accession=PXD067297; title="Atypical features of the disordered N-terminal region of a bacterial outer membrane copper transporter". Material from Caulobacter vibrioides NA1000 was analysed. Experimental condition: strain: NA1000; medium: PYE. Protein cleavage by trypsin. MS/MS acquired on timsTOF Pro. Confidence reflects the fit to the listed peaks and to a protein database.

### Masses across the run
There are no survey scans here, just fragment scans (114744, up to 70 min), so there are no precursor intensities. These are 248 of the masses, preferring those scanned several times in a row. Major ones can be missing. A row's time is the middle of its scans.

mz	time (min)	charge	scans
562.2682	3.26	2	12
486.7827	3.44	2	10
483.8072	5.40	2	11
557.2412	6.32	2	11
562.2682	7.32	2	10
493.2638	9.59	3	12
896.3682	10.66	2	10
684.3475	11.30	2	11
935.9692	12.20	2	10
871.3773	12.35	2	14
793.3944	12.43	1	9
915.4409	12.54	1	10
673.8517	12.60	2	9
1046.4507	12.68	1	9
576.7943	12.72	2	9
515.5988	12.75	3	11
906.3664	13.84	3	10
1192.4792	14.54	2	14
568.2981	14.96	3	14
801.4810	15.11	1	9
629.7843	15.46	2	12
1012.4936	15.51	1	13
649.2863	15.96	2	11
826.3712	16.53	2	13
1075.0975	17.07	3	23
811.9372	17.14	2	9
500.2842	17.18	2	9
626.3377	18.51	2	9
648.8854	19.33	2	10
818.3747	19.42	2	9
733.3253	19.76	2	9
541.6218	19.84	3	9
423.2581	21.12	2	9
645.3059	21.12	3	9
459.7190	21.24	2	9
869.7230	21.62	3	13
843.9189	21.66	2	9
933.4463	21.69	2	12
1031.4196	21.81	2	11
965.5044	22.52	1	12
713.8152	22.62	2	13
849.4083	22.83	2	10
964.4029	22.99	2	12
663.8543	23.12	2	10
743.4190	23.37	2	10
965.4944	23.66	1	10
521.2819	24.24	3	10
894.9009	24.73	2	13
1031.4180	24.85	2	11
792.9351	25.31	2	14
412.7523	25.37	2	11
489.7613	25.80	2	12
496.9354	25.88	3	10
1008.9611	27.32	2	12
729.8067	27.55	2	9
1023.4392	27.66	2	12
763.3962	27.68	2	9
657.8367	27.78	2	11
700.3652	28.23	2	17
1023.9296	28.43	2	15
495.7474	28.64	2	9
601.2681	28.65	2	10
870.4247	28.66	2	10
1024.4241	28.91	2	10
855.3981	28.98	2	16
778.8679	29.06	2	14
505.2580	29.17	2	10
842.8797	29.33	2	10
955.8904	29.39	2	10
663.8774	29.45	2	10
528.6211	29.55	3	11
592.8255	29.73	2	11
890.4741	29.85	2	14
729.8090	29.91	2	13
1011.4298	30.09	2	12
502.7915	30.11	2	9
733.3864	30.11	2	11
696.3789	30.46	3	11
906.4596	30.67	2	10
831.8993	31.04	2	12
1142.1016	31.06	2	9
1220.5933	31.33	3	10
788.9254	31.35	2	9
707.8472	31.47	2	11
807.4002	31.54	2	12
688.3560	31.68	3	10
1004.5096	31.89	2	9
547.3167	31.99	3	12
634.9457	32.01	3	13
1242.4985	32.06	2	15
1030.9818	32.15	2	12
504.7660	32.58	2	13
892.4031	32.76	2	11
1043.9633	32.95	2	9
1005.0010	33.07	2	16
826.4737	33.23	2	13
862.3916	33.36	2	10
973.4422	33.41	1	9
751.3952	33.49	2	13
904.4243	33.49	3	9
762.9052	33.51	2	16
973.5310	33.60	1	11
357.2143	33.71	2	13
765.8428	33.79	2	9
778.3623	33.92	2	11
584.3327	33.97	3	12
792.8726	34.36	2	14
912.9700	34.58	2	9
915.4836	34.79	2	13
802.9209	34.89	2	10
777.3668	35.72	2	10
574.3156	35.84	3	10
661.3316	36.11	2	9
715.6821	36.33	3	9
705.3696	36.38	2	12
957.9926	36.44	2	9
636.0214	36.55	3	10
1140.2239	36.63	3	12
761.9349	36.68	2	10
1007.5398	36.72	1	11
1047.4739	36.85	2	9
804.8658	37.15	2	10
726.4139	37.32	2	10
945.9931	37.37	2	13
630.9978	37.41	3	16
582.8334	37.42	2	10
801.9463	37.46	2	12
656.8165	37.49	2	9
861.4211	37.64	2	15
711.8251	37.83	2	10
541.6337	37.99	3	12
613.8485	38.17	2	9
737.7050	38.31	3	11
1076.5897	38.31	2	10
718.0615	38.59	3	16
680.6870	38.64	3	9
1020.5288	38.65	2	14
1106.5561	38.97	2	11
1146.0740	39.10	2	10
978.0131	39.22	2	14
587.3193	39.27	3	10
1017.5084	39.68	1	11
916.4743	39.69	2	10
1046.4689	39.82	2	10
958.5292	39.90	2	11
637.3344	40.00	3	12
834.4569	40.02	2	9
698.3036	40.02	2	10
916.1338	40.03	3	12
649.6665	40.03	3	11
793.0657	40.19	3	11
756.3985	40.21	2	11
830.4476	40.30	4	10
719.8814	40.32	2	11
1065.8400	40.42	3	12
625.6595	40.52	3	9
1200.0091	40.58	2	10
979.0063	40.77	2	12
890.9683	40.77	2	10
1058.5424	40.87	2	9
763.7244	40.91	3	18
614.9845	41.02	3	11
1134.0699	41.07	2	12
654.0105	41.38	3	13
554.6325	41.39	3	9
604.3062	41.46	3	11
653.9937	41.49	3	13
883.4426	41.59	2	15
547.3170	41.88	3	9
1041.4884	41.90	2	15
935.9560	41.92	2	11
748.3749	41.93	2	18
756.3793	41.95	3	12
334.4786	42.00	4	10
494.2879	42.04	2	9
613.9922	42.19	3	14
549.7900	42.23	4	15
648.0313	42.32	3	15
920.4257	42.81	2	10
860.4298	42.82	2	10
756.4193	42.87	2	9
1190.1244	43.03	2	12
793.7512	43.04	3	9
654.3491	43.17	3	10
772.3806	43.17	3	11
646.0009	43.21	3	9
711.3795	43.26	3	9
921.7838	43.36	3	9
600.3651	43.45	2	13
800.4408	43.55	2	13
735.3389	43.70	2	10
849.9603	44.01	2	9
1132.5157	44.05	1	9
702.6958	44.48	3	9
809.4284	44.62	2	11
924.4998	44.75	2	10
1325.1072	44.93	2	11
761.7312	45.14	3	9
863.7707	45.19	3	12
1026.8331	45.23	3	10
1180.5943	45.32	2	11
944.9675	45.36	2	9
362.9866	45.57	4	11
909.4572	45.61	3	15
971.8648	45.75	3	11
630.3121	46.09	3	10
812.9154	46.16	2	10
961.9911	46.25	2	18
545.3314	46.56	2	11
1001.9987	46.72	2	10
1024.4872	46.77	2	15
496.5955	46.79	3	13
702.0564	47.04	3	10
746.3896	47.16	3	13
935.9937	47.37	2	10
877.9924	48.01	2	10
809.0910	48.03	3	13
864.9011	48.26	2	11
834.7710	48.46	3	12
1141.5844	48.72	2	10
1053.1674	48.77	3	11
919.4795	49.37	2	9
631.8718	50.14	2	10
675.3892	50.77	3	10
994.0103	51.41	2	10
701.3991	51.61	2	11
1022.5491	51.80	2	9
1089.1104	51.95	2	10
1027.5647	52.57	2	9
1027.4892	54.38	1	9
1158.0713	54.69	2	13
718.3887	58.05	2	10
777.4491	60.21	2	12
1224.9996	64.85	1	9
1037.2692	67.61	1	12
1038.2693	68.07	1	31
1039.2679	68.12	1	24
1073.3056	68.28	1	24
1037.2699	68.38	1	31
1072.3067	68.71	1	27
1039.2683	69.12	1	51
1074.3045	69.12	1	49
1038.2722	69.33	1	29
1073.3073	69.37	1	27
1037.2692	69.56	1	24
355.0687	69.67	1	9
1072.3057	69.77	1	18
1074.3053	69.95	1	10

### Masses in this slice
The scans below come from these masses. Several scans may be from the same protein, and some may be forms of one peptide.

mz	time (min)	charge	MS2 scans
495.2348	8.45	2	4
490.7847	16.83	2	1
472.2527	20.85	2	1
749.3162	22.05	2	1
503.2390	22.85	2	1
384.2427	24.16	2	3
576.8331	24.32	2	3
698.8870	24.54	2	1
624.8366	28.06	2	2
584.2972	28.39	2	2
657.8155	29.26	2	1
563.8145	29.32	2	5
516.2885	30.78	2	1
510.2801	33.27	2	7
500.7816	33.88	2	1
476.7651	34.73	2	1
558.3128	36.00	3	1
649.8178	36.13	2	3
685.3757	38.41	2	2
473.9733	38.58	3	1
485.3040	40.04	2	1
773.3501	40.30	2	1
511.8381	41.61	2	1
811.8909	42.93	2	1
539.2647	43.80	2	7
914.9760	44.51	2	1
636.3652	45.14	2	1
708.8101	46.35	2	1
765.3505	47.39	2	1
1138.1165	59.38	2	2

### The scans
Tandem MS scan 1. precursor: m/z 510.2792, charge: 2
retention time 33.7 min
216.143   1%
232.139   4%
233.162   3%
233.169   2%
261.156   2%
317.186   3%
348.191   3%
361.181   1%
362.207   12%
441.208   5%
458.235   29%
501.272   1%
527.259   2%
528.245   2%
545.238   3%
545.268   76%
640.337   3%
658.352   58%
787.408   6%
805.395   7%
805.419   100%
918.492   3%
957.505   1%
Hits:
* TLFLSPEGR 0.99
Fragment matches:
232.139 → y2+
348.191 → int. FLS
361.181 → y3+
362.207 → b3+
441.208 → y4-NH3+
458.235 → y4+
501.272 → precursor-H2O++
527.259 → y5-H2O+
528.245 → y5-NH3+
545.268 → y5+
640.337 → y6-H2O+
658.352 → y6+
787.408 → y7-H2O+
805.419 → y7+

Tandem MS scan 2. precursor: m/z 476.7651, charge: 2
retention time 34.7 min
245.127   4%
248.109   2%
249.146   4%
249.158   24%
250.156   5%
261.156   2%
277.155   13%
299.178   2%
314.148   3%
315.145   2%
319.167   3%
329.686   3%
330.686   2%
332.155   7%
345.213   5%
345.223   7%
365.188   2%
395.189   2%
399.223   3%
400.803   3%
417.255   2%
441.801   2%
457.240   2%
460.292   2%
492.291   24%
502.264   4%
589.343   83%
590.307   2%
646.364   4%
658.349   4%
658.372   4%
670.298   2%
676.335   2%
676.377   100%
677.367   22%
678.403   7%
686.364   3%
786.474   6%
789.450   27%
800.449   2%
Hits:
* YISPFIGR 0.99
Fragment matches:
245.127 → int. PF
249.158 → a2+
261.156 → int. FI
277.155 → b2+
329.686 → y6-H2O++
345.223 → y3+
492.291 → y4+
589.343 → y5+
658.372 → y6-H2O+
676.377 → y6+
789.450 → y7+

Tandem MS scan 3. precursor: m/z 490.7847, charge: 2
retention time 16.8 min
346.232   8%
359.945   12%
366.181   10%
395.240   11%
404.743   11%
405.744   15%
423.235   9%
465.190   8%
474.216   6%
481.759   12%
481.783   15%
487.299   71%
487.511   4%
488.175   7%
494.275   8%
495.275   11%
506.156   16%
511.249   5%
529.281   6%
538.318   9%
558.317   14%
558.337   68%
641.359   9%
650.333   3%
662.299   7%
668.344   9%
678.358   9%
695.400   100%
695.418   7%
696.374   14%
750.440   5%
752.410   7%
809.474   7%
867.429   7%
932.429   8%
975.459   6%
Hits:
* TAIHAAALGR 0.85
Fragment matches:
395.240 → a4+
404.743 → y8++
423.235 → b4+
481.783 → precursor-H2O++
487.299 → y5+
494.275 → b5+
558.337 → y6+
695.400 → y7+

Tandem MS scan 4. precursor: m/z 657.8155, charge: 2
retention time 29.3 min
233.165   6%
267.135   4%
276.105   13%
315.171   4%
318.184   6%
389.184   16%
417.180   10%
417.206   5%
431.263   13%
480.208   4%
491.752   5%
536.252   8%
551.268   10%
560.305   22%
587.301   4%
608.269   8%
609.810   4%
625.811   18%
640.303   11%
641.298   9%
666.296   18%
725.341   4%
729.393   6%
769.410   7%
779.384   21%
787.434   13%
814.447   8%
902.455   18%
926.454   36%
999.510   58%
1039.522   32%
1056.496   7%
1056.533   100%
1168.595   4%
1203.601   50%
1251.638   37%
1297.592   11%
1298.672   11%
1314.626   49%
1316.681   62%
Hits:
* M[+15.9949]QIFLDSTDTK 0.99
Fragment matches:
267.135 → y5-H2O++
276.105 → b2+
389.184 → b3+
536.252 → b4+
551.268 → y5+
666.296 → y6+
779.384 → y7+
926.454 → y8+
1039.522 → y9+
1314.626 → precursor+

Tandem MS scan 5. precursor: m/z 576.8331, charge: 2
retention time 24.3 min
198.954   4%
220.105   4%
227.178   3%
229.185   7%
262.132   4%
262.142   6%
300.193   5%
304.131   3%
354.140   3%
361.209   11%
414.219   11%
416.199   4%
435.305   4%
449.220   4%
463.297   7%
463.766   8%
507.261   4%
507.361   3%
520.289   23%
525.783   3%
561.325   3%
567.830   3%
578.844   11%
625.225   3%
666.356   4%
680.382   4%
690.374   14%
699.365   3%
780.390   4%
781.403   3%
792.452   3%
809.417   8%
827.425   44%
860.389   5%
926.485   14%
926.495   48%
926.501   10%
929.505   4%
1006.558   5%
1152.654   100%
Hits:
* LIVHESLVDK 0.99
Fragment matches:
227.178 → b2+
262.142 → y2+
300.193 → int. SLV
354.140 → int. HES
361.209 → y3+
414.219 → y7++
463.297 → b4+
520.289 → y9++
561.325 → y5+
567.830 → precursor-H2O++
690.374 → y6+
792.452 → b7+
809.417 → y7-H2O+
827.425 → y7+
926.495 → y8+
1006.558 → b9+

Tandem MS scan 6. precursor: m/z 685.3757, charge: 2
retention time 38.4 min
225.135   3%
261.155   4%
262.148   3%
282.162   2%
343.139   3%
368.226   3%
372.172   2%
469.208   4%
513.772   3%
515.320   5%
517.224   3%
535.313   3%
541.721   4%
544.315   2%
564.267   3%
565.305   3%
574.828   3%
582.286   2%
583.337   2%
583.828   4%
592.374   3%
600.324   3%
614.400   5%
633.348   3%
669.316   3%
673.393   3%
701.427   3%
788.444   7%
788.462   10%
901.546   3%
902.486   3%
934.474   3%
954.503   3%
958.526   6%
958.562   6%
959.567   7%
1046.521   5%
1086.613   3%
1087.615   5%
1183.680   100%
Hits:
* DAPQGLSSVVLGAR 0.99
Fragment matches:
469.208 → b5+
515.320 → y5+
535.313 → y11-NH3++
564.267 → b6-H2O+
582.286 → b6+
583.337 → y12-H2O++
583.828 → y12-NH3++
614.400 → y6+
669.316 → b7+
701.427 → y7+
788.462 → y8+
901.546 → y9+
954.503 → b10+
958.562 → y10+
959.567 → y10+ isotope
1086.613 → y11+
1183.680 → y12+

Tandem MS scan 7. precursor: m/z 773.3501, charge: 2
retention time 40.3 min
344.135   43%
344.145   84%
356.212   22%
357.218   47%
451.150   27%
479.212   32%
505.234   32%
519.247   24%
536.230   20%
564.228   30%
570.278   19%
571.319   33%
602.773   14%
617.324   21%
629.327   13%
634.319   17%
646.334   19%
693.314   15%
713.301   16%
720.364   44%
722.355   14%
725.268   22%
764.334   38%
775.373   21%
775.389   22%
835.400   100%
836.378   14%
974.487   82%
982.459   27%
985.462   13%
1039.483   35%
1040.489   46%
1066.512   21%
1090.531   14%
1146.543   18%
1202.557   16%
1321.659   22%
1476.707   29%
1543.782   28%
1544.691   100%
Hits:
* LDDYGFDGM[+15.9949]DLIR 0.90
Fragment matches:
344.145 → b3+
536.230 → a5+
564.228 → b5+
646.334 → y5-NH3+
720.364 → y6+
764.334 → precursor-H2O++
835.400 → y7+
982.459 → y8+
1039.483 → y9+
1040.489 → y9+ isotope
1202.557 → y10+

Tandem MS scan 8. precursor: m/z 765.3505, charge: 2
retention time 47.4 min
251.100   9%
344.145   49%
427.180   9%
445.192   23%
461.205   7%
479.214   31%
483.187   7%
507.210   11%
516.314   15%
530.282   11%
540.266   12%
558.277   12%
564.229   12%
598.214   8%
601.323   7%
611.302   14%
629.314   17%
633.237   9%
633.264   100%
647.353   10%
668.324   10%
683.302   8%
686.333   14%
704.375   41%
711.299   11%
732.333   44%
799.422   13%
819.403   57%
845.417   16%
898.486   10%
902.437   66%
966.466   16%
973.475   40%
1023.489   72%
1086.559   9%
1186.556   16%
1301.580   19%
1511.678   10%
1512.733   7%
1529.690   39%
Relative to scan 7, this peptide measures about 16.00 Da lighter. Recurring here: scan 7's b3+ and b5+. Moved by the same mass: scan 7's y6+ to 704.375, y7+ to 819.403, y8+ to 966.466, y9+ to 1023.489, y10+ to 1186.556.
Hits:
* LDDYGFDGMDLIR 0.99
Fragment matches:
344.145 → b3+
479.214 → a4+
483.187 → int. DYGF
507.210 → b4+
516.314 → y4+
564.229 → b5+
647.353 → y5+
683.302 → a6+
704.375 → y6+
711.299 → b6+
819.403 → y7+
966.466 → y8+
1023.489 → y9+
1186.556 → y10+
1301.580 → y11+
1529.690 → precursor+
Apparently also in the isolation window: SIEDLAGLVPDDMR/2 at m/z 765.88, with b4+ 445.192, b5+ 558.277, b6+ 629.314, y5+ 633.264, b7+ 686.333, y6+ 732.333, b8+ 799.422, y7+ 845.417, b9+ 898.486, y8+ 902.437, y9+ 973.475, y10+ 1086.559

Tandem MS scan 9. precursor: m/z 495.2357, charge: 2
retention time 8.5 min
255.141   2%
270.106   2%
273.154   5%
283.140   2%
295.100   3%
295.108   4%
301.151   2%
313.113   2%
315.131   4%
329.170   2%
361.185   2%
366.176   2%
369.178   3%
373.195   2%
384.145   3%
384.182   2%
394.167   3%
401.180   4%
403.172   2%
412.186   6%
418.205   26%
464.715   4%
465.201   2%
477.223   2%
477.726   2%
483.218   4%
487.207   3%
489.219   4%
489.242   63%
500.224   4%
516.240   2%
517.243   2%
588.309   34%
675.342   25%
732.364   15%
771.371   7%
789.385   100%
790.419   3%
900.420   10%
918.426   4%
Hits:
* AEGGSVAGGER 0.99
Fragment matches:
301.151 → int. GGSV
315.131 → b4+
329.170 → y7-H2O++
361.185 → y3+
401.180 → y4-NH3+
418.205 → y4+
483.218 → b6-H2O+
489.242 → y5+
588.309 → y6+
675.342 → y7+
732.364 → y8+
771.371 → y9-H2O+
789.385 → y9+
900.420 → y10-H2O+
918.426 → y10+

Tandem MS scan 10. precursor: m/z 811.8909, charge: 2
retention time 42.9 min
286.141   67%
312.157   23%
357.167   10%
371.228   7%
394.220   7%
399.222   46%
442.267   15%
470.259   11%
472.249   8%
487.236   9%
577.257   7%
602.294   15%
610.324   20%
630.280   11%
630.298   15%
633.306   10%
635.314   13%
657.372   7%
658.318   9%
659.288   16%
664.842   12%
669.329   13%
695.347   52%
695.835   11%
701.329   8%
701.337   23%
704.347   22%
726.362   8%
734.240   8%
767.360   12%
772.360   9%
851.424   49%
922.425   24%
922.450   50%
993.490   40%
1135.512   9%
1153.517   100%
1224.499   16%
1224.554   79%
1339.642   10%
Hits:
* DGLIAC[+57.0215]AAFADEEIK 0.99
Fragment matches:
286.141 → b3+
371.228 → y3-H2O+
399.222 → b4+
442.267 → a5+
470.259 → b5+
577.257 → y10++
602.294 → a6+
630.298 → b6+
633.306 → y5+
669.329 → y12++
701.329 → b7+
704.347 → y6+
772.360 → b8+
851.424 → y7+
922.450 → y8+
993.490 → y9+
1135.512 → y10-H2O+
1153.517 → y10+
1224.554 → y11+

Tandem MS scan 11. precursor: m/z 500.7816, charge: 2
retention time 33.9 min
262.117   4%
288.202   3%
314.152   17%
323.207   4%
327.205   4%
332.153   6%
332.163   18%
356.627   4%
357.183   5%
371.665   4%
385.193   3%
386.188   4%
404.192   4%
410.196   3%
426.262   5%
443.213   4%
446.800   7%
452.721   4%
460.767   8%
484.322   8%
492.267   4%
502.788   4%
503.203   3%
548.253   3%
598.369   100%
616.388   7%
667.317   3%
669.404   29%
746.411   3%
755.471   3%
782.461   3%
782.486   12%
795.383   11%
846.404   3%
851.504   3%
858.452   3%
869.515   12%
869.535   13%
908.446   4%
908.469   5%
Hits:
* MSLAPGGVLR 0.99
Fragment matches:
288.202 → y2+
314.152 → b3-H2O+
332.163 → b3+
385.193 → b4-H2O+
426.262 → y9-H2O++
492.267 → precursor-NH3++
598.369 → y6+
669.404 → y7+
782.486 → y8+
851.504 → y9-H2O+
869.515 → y9+

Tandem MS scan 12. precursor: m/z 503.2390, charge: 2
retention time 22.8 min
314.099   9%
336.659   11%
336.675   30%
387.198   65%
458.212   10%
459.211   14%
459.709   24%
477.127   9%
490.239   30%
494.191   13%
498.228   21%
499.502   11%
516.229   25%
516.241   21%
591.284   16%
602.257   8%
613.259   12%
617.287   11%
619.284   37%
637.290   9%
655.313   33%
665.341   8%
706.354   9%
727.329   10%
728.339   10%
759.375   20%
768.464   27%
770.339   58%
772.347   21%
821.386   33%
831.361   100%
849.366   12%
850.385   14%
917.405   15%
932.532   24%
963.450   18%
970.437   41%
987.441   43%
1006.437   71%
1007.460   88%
Hits: unidentified

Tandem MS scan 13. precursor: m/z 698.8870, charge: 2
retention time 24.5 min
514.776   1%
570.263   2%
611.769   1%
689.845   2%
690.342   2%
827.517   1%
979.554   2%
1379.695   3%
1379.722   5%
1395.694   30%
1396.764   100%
Hits:
* NRSPDLIAQVQR 0.60
Fragment matches:
570.263 → b5+
827.517 → y7+
1396.764 → precursor+

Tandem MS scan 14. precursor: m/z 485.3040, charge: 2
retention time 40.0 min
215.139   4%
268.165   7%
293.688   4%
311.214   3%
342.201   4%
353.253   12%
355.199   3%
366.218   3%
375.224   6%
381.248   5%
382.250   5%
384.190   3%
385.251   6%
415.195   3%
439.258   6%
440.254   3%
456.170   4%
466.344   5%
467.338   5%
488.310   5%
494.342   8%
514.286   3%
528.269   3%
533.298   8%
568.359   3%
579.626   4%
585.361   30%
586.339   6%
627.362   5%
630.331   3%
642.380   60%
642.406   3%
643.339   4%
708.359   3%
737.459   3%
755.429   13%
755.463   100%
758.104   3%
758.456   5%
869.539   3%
Hits:
* TLLGPLIDK 0.99
Fragment matches:
215.139 → b2+
268.165 → int. LGP
342.201 → int. LID
375.224 → y3+
381.248 → int. LLGP
385.251 → b4+
439.258 → int. PLID
488.310 → y4+
585.361 → y5+
642.380 → y6+
737.459 → y7-H2O+
755.463 → y7+

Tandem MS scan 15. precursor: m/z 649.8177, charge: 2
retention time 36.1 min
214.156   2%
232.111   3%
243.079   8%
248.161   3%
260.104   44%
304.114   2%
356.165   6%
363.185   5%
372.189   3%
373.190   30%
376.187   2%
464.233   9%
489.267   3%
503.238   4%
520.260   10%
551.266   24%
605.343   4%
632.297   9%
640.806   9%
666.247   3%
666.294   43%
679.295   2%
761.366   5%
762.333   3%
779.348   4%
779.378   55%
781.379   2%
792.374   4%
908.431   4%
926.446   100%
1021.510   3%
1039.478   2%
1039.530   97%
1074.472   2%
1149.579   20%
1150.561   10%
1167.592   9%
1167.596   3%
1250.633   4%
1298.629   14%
Relative to scan 4, the neutral mass is about 16.00 Da lighter. The peaks in common include scan 4's y5+, y6+, y7+, y8+ and y9+. Shifted by that mass: scan 4's b2+ to 260.104, b3+ to 373.190, b4+ to 520.260.
Hits:
* MQIFLDSTDTK 0.99
Fragment matches:
232.111 → a2+
243.079 → b2-NH3+
248.161 → y2+
260.104 → b2+
304.114 → int. DST
356.165 → b3-NH3+
363.185 → y3+
373.190 → b3+
376.187 → int. FLD
464.233 → y4+
489.267 → int. IFLD
520.260 → b4+
551.266 → y5+
640.806 → precursor-H2O++
666.294 → y6+
761.366 → y7-H2O+
779.378 → y7+
908.431 → y8-H2O+
926.446 → y8+
1021.510 → y9-H2O+
1039.530 → y9+
1149.579 → y10-H2O+
1150.561 → y10-NH3+
1167.592 → y10+
1298.629 → precursor+

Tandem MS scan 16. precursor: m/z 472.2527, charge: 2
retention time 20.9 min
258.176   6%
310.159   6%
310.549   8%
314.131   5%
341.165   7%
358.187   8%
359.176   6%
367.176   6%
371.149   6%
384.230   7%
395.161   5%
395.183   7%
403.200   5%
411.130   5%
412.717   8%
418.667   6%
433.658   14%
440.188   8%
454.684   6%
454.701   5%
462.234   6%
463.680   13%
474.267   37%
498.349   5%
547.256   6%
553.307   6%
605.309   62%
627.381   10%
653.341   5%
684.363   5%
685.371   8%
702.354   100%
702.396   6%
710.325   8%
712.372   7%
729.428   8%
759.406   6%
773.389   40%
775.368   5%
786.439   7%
Hits:
* AVAPMVAER 0.95
Fragment matches:
474.267 → y4+
605.309 → y5+
684.363 → y6-H2O+
702.354 → y6+
773.389 → y7+

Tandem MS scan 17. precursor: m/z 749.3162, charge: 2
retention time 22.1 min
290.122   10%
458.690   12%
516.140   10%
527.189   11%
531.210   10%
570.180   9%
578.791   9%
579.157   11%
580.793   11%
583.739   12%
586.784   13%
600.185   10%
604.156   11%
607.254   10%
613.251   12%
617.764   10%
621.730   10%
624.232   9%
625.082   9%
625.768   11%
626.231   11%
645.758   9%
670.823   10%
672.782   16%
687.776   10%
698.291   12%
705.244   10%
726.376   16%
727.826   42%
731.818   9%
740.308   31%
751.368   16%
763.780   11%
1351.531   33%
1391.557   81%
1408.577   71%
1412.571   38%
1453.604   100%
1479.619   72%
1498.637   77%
Hits: no reliable match

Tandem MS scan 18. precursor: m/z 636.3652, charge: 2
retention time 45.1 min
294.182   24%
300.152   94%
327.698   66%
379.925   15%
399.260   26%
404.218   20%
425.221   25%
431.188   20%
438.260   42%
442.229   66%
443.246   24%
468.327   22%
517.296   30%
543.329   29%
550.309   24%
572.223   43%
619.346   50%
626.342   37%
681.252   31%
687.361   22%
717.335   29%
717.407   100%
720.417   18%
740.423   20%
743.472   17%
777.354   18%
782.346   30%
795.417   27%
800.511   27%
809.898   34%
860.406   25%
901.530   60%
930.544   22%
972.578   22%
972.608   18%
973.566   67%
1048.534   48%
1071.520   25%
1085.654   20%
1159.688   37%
Hits:
* ADLAALVTLEAGK 0.99
Fragment matches:
300.152 → b3+
404.218 → y4+
442.229 → b5+
443.246 → int. VTLE
517.296 → y5+
543.329 → y11++
717.407 → y7+
901.530 → y9+
972.578 → y10+
1085.654 → y11+

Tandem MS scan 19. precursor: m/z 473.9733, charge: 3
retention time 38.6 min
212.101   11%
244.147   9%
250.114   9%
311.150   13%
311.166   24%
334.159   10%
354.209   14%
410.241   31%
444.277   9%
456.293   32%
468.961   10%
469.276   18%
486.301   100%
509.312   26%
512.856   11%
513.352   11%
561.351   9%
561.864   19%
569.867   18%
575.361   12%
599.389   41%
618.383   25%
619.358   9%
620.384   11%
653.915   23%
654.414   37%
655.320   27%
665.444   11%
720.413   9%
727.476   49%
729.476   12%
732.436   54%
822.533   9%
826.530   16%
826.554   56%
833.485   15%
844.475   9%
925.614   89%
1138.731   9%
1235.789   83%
Hits:
* IAPNVVVKIPLTR 0.99
Fragment matches:
410.241 → int. PNVV
469.276 → y4-NH3+
486.301 → y4+
509.312 → int. PNVVV
512.856 → y9++
513.352 → y9++ isotope
561.351 → y10-NH3++
569.867 → y10++
599.389 → y5+
618.383 → y11++
653.915 → y12++
654.414 → y12++ isotope
727.476 → y6+
826.554 → y7+
925.614 → y8+
1138.731 → y10+
1235.789 → y11+

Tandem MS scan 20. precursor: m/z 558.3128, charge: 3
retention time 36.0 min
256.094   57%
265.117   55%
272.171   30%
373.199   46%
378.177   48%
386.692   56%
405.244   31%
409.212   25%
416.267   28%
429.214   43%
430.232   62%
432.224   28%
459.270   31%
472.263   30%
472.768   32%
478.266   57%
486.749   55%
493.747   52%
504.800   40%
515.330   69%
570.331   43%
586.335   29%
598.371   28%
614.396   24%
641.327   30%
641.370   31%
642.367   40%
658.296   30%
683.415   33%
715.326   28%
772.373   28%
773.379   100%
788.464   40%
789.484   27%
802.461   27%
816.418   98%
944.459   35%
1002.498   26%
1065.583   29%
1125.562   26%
Compared with scan 6, the neutral mass is about 303.18 Da heavier. Shared peaks include scan 6's y5+, y6+ and y8+. Moved by the same mass: scan 6's b5+ to 772.373 (b7+ here).
Hits:
* FRDAPQGLSSVVLGAR 0.90
Fragment matches:
378.177 → b7-NH3++
386.692 → b7++
416.267 → y4+
486.749 → b9++
515.330 → y5+
614.396 → y6+
683.415 → y7-H2O+
772.373 → b7+
788.464 → y8+
Apparently also in the isolation window: LWELDGQVR/2 at m/z 558.29, with b3+ 429.214, y4+ 459.270, y7+ 816.418, y8+ 1002.498

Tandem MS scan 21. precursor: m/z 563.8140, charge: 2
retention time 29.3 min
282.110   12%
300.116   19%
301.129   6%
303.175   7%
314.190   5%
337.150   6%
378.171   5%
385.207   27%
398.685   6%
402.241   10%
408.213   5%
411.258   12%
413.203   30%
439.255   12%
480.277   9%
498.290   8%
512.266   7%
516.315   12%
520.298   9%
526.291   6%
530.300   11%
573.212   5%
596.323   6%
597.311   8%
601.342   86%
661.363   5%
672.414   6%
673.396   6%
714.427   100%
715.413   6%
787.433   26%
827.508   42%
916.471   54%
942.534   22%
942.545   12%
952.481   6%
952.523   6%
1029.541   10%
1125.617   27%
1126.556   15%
Hits:
* SPDLIAQVQR 0.99
Fragment matches:
282.110 → b3-H2O+
300.116 → b3+
303.175 → y2+
385.207 → a4+
402.241 → y3+
413.203 → b4+
439.255 → int. PDLI
498.290 → a5+
520.298 → y9++
526.291 → b5+
530.300 → y4+
601.342 → y5+
714.427 → y6+
827.508 → y7+
942.534 → y8+
952.523 → b9+

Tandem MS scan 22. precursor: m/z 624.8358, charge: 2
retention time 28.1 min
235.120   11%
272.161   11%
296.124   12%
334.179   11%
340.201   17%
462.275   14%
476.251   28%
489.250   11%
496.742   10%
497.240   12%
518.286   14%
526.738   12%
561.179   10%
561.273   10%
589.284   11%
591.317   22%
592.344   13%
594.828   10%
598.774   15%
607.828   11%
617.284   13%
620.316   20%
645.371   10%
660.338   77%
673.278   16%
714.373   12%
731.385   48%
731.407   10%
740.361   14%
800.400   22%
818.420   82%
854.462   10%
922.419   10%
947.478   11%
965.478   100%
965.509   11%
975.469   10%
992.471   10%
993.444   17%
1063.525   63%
Hits:
* AIVFSAAGTAGQR 0.90
Fragment matches:
334.179 → int. VFS
660.338 → y7+
731.385 → y8+
800.400 → y9-H2O+
818.420 → y9+
947.478 → y10-H2O+
965.478 → y10+

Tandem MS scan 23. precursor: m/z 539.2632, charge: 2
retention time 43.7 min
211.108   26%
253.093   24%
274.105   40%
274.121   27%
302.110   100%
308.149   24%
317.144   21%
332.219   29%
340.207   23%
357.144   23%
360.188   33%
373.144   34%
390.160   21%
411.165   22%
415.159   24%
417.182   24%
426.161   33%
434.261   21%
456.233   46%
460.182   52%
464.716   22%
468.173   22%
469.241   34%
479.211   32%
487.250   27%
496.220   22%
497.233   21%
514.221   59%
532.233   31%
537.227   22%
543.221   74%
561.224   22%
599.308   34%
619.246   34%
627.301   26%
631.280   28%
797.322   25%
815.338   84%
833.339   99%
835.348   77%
Hits:
* DWASTGQSIL 0.99
Fragment matches:
274.121 → a2+
302.110 → b2+
317.144 → int. ASTG
332.219 → y3+
373.144 → b3+
460.182 → b4+
543.221 → b5-H2O+
561.224 → b5+
815.338 → b8-H2O+
833.339 → b8+

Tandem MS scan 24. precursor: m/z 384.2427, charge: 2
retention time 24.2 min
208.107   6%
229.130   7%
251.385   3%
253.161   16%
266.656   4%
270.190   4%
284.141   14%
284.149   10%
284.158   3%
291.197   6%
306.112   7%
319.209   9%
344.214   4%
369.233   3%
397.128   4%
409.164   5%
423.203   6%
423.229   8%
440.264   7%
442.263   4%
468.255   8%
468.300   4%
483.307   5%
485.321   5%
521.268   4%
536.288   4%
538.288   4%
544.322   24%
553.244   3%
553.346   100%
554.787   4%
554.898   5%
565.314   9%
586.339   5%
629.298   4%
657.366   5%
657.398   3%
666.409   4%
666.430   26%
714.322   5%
Hits:
* TILPPAR 0.90
Fragment matches:
229.130 → y2-NH3+
423.229 → y4-NH3+
440.264 → y4+
553.346 → y5+
666.430 → y6+

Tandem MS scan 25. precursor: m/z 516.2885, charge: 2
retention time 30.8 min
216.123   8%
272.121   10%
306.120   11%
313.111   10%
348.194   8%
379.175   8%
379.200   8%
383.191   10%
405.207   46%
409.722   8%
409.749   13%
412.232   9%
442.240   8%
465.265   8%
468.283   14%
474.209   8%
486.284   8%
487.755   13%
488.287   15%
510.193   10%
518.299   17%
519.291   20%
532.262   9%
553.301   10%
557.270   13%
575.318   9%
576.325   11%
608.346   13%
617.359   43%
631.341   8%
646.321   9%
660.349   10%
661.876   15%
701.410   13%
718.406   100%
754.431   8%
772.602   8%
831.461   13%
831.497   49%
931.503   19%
Hits:
* EALTVLTER 0.99
Fragment matches:
405.207 → y3+
617.359 → y5+
718.406 → y6+
831.497 → y7+

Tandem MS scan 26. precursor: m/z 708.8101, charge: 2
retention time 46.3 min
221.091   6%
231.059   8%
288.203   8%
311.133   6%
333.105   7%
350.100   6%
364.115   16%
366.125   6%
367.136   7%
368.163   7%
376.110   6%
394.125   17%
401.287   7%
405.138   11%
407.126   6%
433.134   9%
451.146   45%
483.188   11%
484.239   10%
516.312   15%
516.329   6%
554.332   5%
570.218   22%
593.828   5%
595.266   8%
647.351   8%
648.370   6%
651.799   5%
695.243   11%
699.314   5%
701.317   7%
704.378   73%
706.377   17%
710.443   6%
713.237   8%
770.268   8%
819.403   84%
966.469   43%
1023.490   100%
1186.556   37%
Relative to scan 8, the neutral mass is about 113.08 Da lighter. The peaks in common include that scan's y4+, y5+, y6+, y7+, y8+, y9+ and y10+. Moved by the same mass: scan 8's b3+ to 231.059 (b2+ here), b4+ to 394.125 (b3+ here), b5+ to 451.146 (b4+ here).
Hits:
* DDYGFDGMDLIR 0.99
Fragment matches:
221.091 → int. YG
231.059 → b2+
288.203 → y2+
366.125 → a3+
368.163 → int. YGF
376.110 → b3-H2O+
394.125 → b3+
401.287 → y3+
433.134 → b4-H2O+
451.146 → b4+
483.188 → int. DYGF
516.312 → y4+
647.351 → y5+
704.378 → y6+
713.237 → b6+
770.268 → b7+
819.403 → y7+
966.469 → y8+
1023.490 → y9+
1186.556 → y10+

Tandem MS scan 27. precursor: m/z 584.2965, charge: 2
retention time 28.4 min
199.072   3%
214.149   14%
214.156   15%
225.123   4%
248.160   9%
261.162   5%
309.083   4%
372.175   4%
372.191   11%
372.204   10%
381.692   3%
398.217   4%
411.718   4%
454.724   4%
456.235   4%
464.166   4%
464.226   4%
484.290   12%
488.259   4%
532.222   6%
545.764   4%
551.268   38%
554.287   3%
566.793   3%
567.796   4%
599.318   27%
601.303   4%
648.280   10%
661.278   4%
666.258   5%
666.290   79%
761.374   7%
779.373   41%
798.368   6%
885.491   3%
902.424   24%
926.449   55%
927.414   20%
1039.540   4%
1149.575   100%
Against scan 15, this peptide measures about 131.04 Da lighter. Shared peaks include that scan's y2+, y4+, y5+, y6+, y7+, y8+ and y9+.
Hits:
* QIFLDSTDTK 0.99
Fragment matches:
214.156 → a2+
225.123 → b2-NH3+
248.160 → y2+
372.191 → b3-NH3+
454.724 → y8-H2O++
464.226 → y4+
484.290 → b4-H2O+
551.268 → y5+
599.318 → b5-H2O+
648.280 → y6-H2O+
666.290 → y6+
761.374 → y7-H2O+
779.373 → y7+
902.424 → b8-H2O+
926.449 → y8+
1039.540 → y9+

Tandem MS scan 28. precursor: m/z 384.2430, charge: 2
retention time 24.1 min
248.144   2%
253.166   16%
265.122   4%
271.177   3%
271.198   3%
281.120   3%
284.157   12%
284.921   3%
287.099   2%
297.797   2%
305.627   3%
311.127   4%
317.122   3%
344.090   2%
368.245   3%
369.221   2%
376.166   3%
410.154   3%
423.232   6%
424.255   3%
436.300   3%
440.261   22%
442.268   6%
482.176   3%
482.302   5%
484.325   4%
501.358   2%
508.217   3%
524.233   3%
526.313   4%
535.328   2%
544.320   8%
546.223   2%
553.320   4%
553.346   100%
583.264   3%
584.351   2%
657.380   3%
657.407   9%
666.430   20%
The same precursor as scan 24 and at about the same time. Shared peaks include scan 24's y4+, y5+ and y6+.
Hits:
* TILPPAR 0.90
Fragment matches:
423.232 → y4-NH3+
440.261 → y4+
553.346 → y5+
666.430 → y6+

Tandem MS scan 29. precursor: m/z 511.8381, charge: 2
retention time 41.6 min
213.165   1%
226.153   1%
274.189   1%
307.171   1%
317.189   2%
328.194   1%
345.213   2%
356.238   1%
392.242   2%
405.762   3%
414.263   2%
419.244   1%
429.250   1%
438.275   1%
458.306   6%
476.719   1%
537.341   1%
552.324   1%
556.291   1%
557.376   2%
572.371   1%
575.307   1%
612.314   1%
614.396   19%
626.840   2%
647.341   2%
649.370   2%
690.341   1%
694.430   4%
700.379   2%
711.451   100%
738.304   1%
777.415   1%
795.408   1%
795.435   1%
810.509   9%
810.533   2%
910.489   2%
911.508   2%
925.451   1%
Hits:
* VLVPGVLAVR 0.99
Fragment matches:
274.189 → y2+
328.194 → y3-NH3+
405.762 → y8++
458.306 → y4+
537.341 → int. PGVLAV
557.376 → y5+
614.396 → y6+
694.430 → y7-NH3+
711.451 → y7+
810.509 → y8+

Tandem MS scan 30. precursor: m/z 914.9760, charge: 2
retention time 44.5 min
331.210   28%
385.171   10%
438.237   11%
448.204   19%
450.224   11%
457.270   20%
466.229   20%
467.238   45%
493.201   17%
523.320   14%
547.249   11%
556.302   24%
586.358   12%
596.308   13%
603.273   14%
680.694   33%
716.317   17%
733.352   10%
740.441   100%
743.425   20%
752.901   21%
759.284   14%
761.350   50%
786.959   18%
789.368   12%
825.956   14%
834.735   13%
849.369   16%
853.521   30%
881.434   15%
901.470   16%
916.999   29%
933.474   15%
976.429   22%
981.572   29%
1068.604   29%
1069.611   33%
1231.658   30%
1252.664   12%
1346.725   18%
Hits:
* [-17.0265]-QTATVNYSGALPLAQGVR 0.90
Fragment matches:
331.210 → y3+
385.171 → b4+
466.229 → b5-H2O+
733.352 → a7+
740.441 → y7+
761.350 → b7+
853.521 → y8+
976.429 → b10+
981.572 → y10+
1068.604 → y11+
1069.611 → y11+ isotope
1231.658 → y12+

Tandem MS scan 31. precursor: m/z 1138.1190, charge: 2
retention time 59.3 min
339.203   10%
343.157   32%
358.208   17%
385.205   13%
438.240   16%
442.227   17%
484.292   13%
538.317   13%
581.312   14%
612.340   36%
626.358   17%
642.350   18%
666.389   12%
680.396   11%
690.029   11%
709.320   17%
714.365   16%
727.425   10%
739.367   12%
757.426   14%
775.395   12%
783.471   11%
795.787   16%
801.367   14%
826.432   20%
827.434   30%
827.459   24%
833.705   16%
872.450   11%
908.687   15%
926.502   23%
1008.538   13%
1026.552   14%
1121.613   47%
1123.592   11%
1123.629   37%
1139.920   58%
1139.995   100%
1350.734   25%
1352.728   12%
Hits:
* EAAIVGADVVTIPPAVFSDLYK 0.60
Fragment matches:
385.205 → b4+
612.340 → b7+
826.432 → b9+
1008.538 → b11-H2O+
1026.552 → b11+
1121.613 → b12-H2O+
1350.734 → y12+

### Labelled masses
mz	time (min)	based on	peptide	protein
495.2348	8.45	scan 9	AEGGSVAGGER	aldehyde dehydrogenase (NAD(+)) (A0A0H3C7Q9)
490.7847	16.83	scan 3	TAIHAAALGR	Zinc metalloprotease (A0A0H3C5H5)
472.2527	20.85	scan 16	AVAPMVAER	aldehyde dehydrogenase (NAD(+)) (A0A0H3C7Q9)
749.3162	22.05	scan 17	no label	-
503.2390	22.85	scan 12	no label	-
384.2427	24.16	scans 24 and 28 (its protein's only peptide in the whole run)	TILPPAR	Transcriptional regulator (A0A290MUT7) (rests on one peptide)
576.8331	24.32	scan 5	LIVHESLVDK	aldehyde dehydrogenase (NAD(+)) (A0A0H3C7Q9)
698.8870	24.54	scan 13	NRSPDLIAQVQR (uncertain)	YcxB-like membrane protein (A0A0H3C547), if the peptide is right
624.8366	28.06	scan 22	AIVFSAAGTAGQR	aldehyde dehydrogenase (NAD(+)) (A0A0H3C7Q9)
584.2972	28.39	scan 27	QIFLDSTDTK	tal
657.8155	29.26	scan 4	M[+15.9949]QIFLDSTDTK	tal
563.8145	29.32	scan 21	SPDLIAQVQR	YcxB-like membrane protein (A0A0H3C547)
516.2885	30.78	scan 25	EALTVLTER	Zinc metalloprotease (A0A0H3C5H5)
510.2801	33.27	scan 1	TLFLSPEGR	Conserved membrane protein (A0A0H3CBQ5)
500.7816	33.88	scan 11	MSLAPGGVLR	Zinc metalloprotease (A0A0H3C5H5)
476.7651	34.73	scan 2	YISPFIGR	tal
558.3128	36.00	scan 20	FRDAPQGLSSVVLGAR	aldehyde dehydrogenase (NAD(+)) (A0A0H3C7Q9)
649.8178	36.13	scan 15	MQIFLDSTDTK	tal
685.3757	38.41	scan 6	DAPQGLSSVVLGAR	aldehyde dehydrogenase (NAD(+)) (A0A0H3C7Q9)
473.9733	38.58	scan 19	IAPNVVVKIPLTR	tal
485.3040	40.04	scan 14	TLLGPLIDK	aldehyde dehydrogenase (NAD(+)) (A0A0H3C7Q9)
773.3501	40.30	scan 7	LDDYGFDGM[+15.9949]DLIR	tal
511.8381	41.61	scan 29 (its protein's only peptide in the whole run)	VLVPGVLAVR	MmcQ/YjbR family DNA-binding protein (A0A0H3CBJ8) (rests on one peptide)
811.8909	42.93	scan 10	DGLIAC[+57.0215]AAFADEEIK	tal
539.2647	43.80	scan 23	DWASTGQSIL	tal
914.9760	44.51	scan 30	[-17.0265]-QTATVNYSGALPLAQGVR	aldehyde dehydrogenase (NAD(+)) (A0A0H3C7Q9)
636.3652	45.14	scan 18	ADLAALVTLEAGK	aldehyde dehydrogenase (NAD(+)) (A0A0H3C7Q9)
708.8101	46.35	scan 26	DDYGFDGMDLIR	tal
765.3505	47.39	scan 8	LDDYGFDGMDLIR	tal
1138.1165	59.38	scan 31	EAAIVGADVVTIPPAVFSDLYK (uncertain)	tal, if the peptide is right

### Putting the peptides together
- Scans 2, 4, 7, 8, 10, 15, 19, 23, 26 and 27: 8 peptides of Probable transaldolase (tal, B8H6D3). These scans cover residues 1-11, 76-103, 125-145 and 208-217 of its 217 residues. Scan 31 may belong here too.
- Scans 3, 11 and 25: 3 peptides of Zinc metalloprotease (CCNA_00251, A0A0H3C5H5). These scans cover residues 79-88 and 129-147 of its 239 residues.
- Scans 5, 6, 9, 14, 16, 18, 20, 22 and 30: 9 peptides of aldehyde dehydrogenase (NAD(+)) (CCNA_01274, A0A0H3C7Q9). These scans cover residues 90-102, 205-220, 246-254, 282-294, 301-310, 332-340, 355-365 and 487-504 of its 507 residues.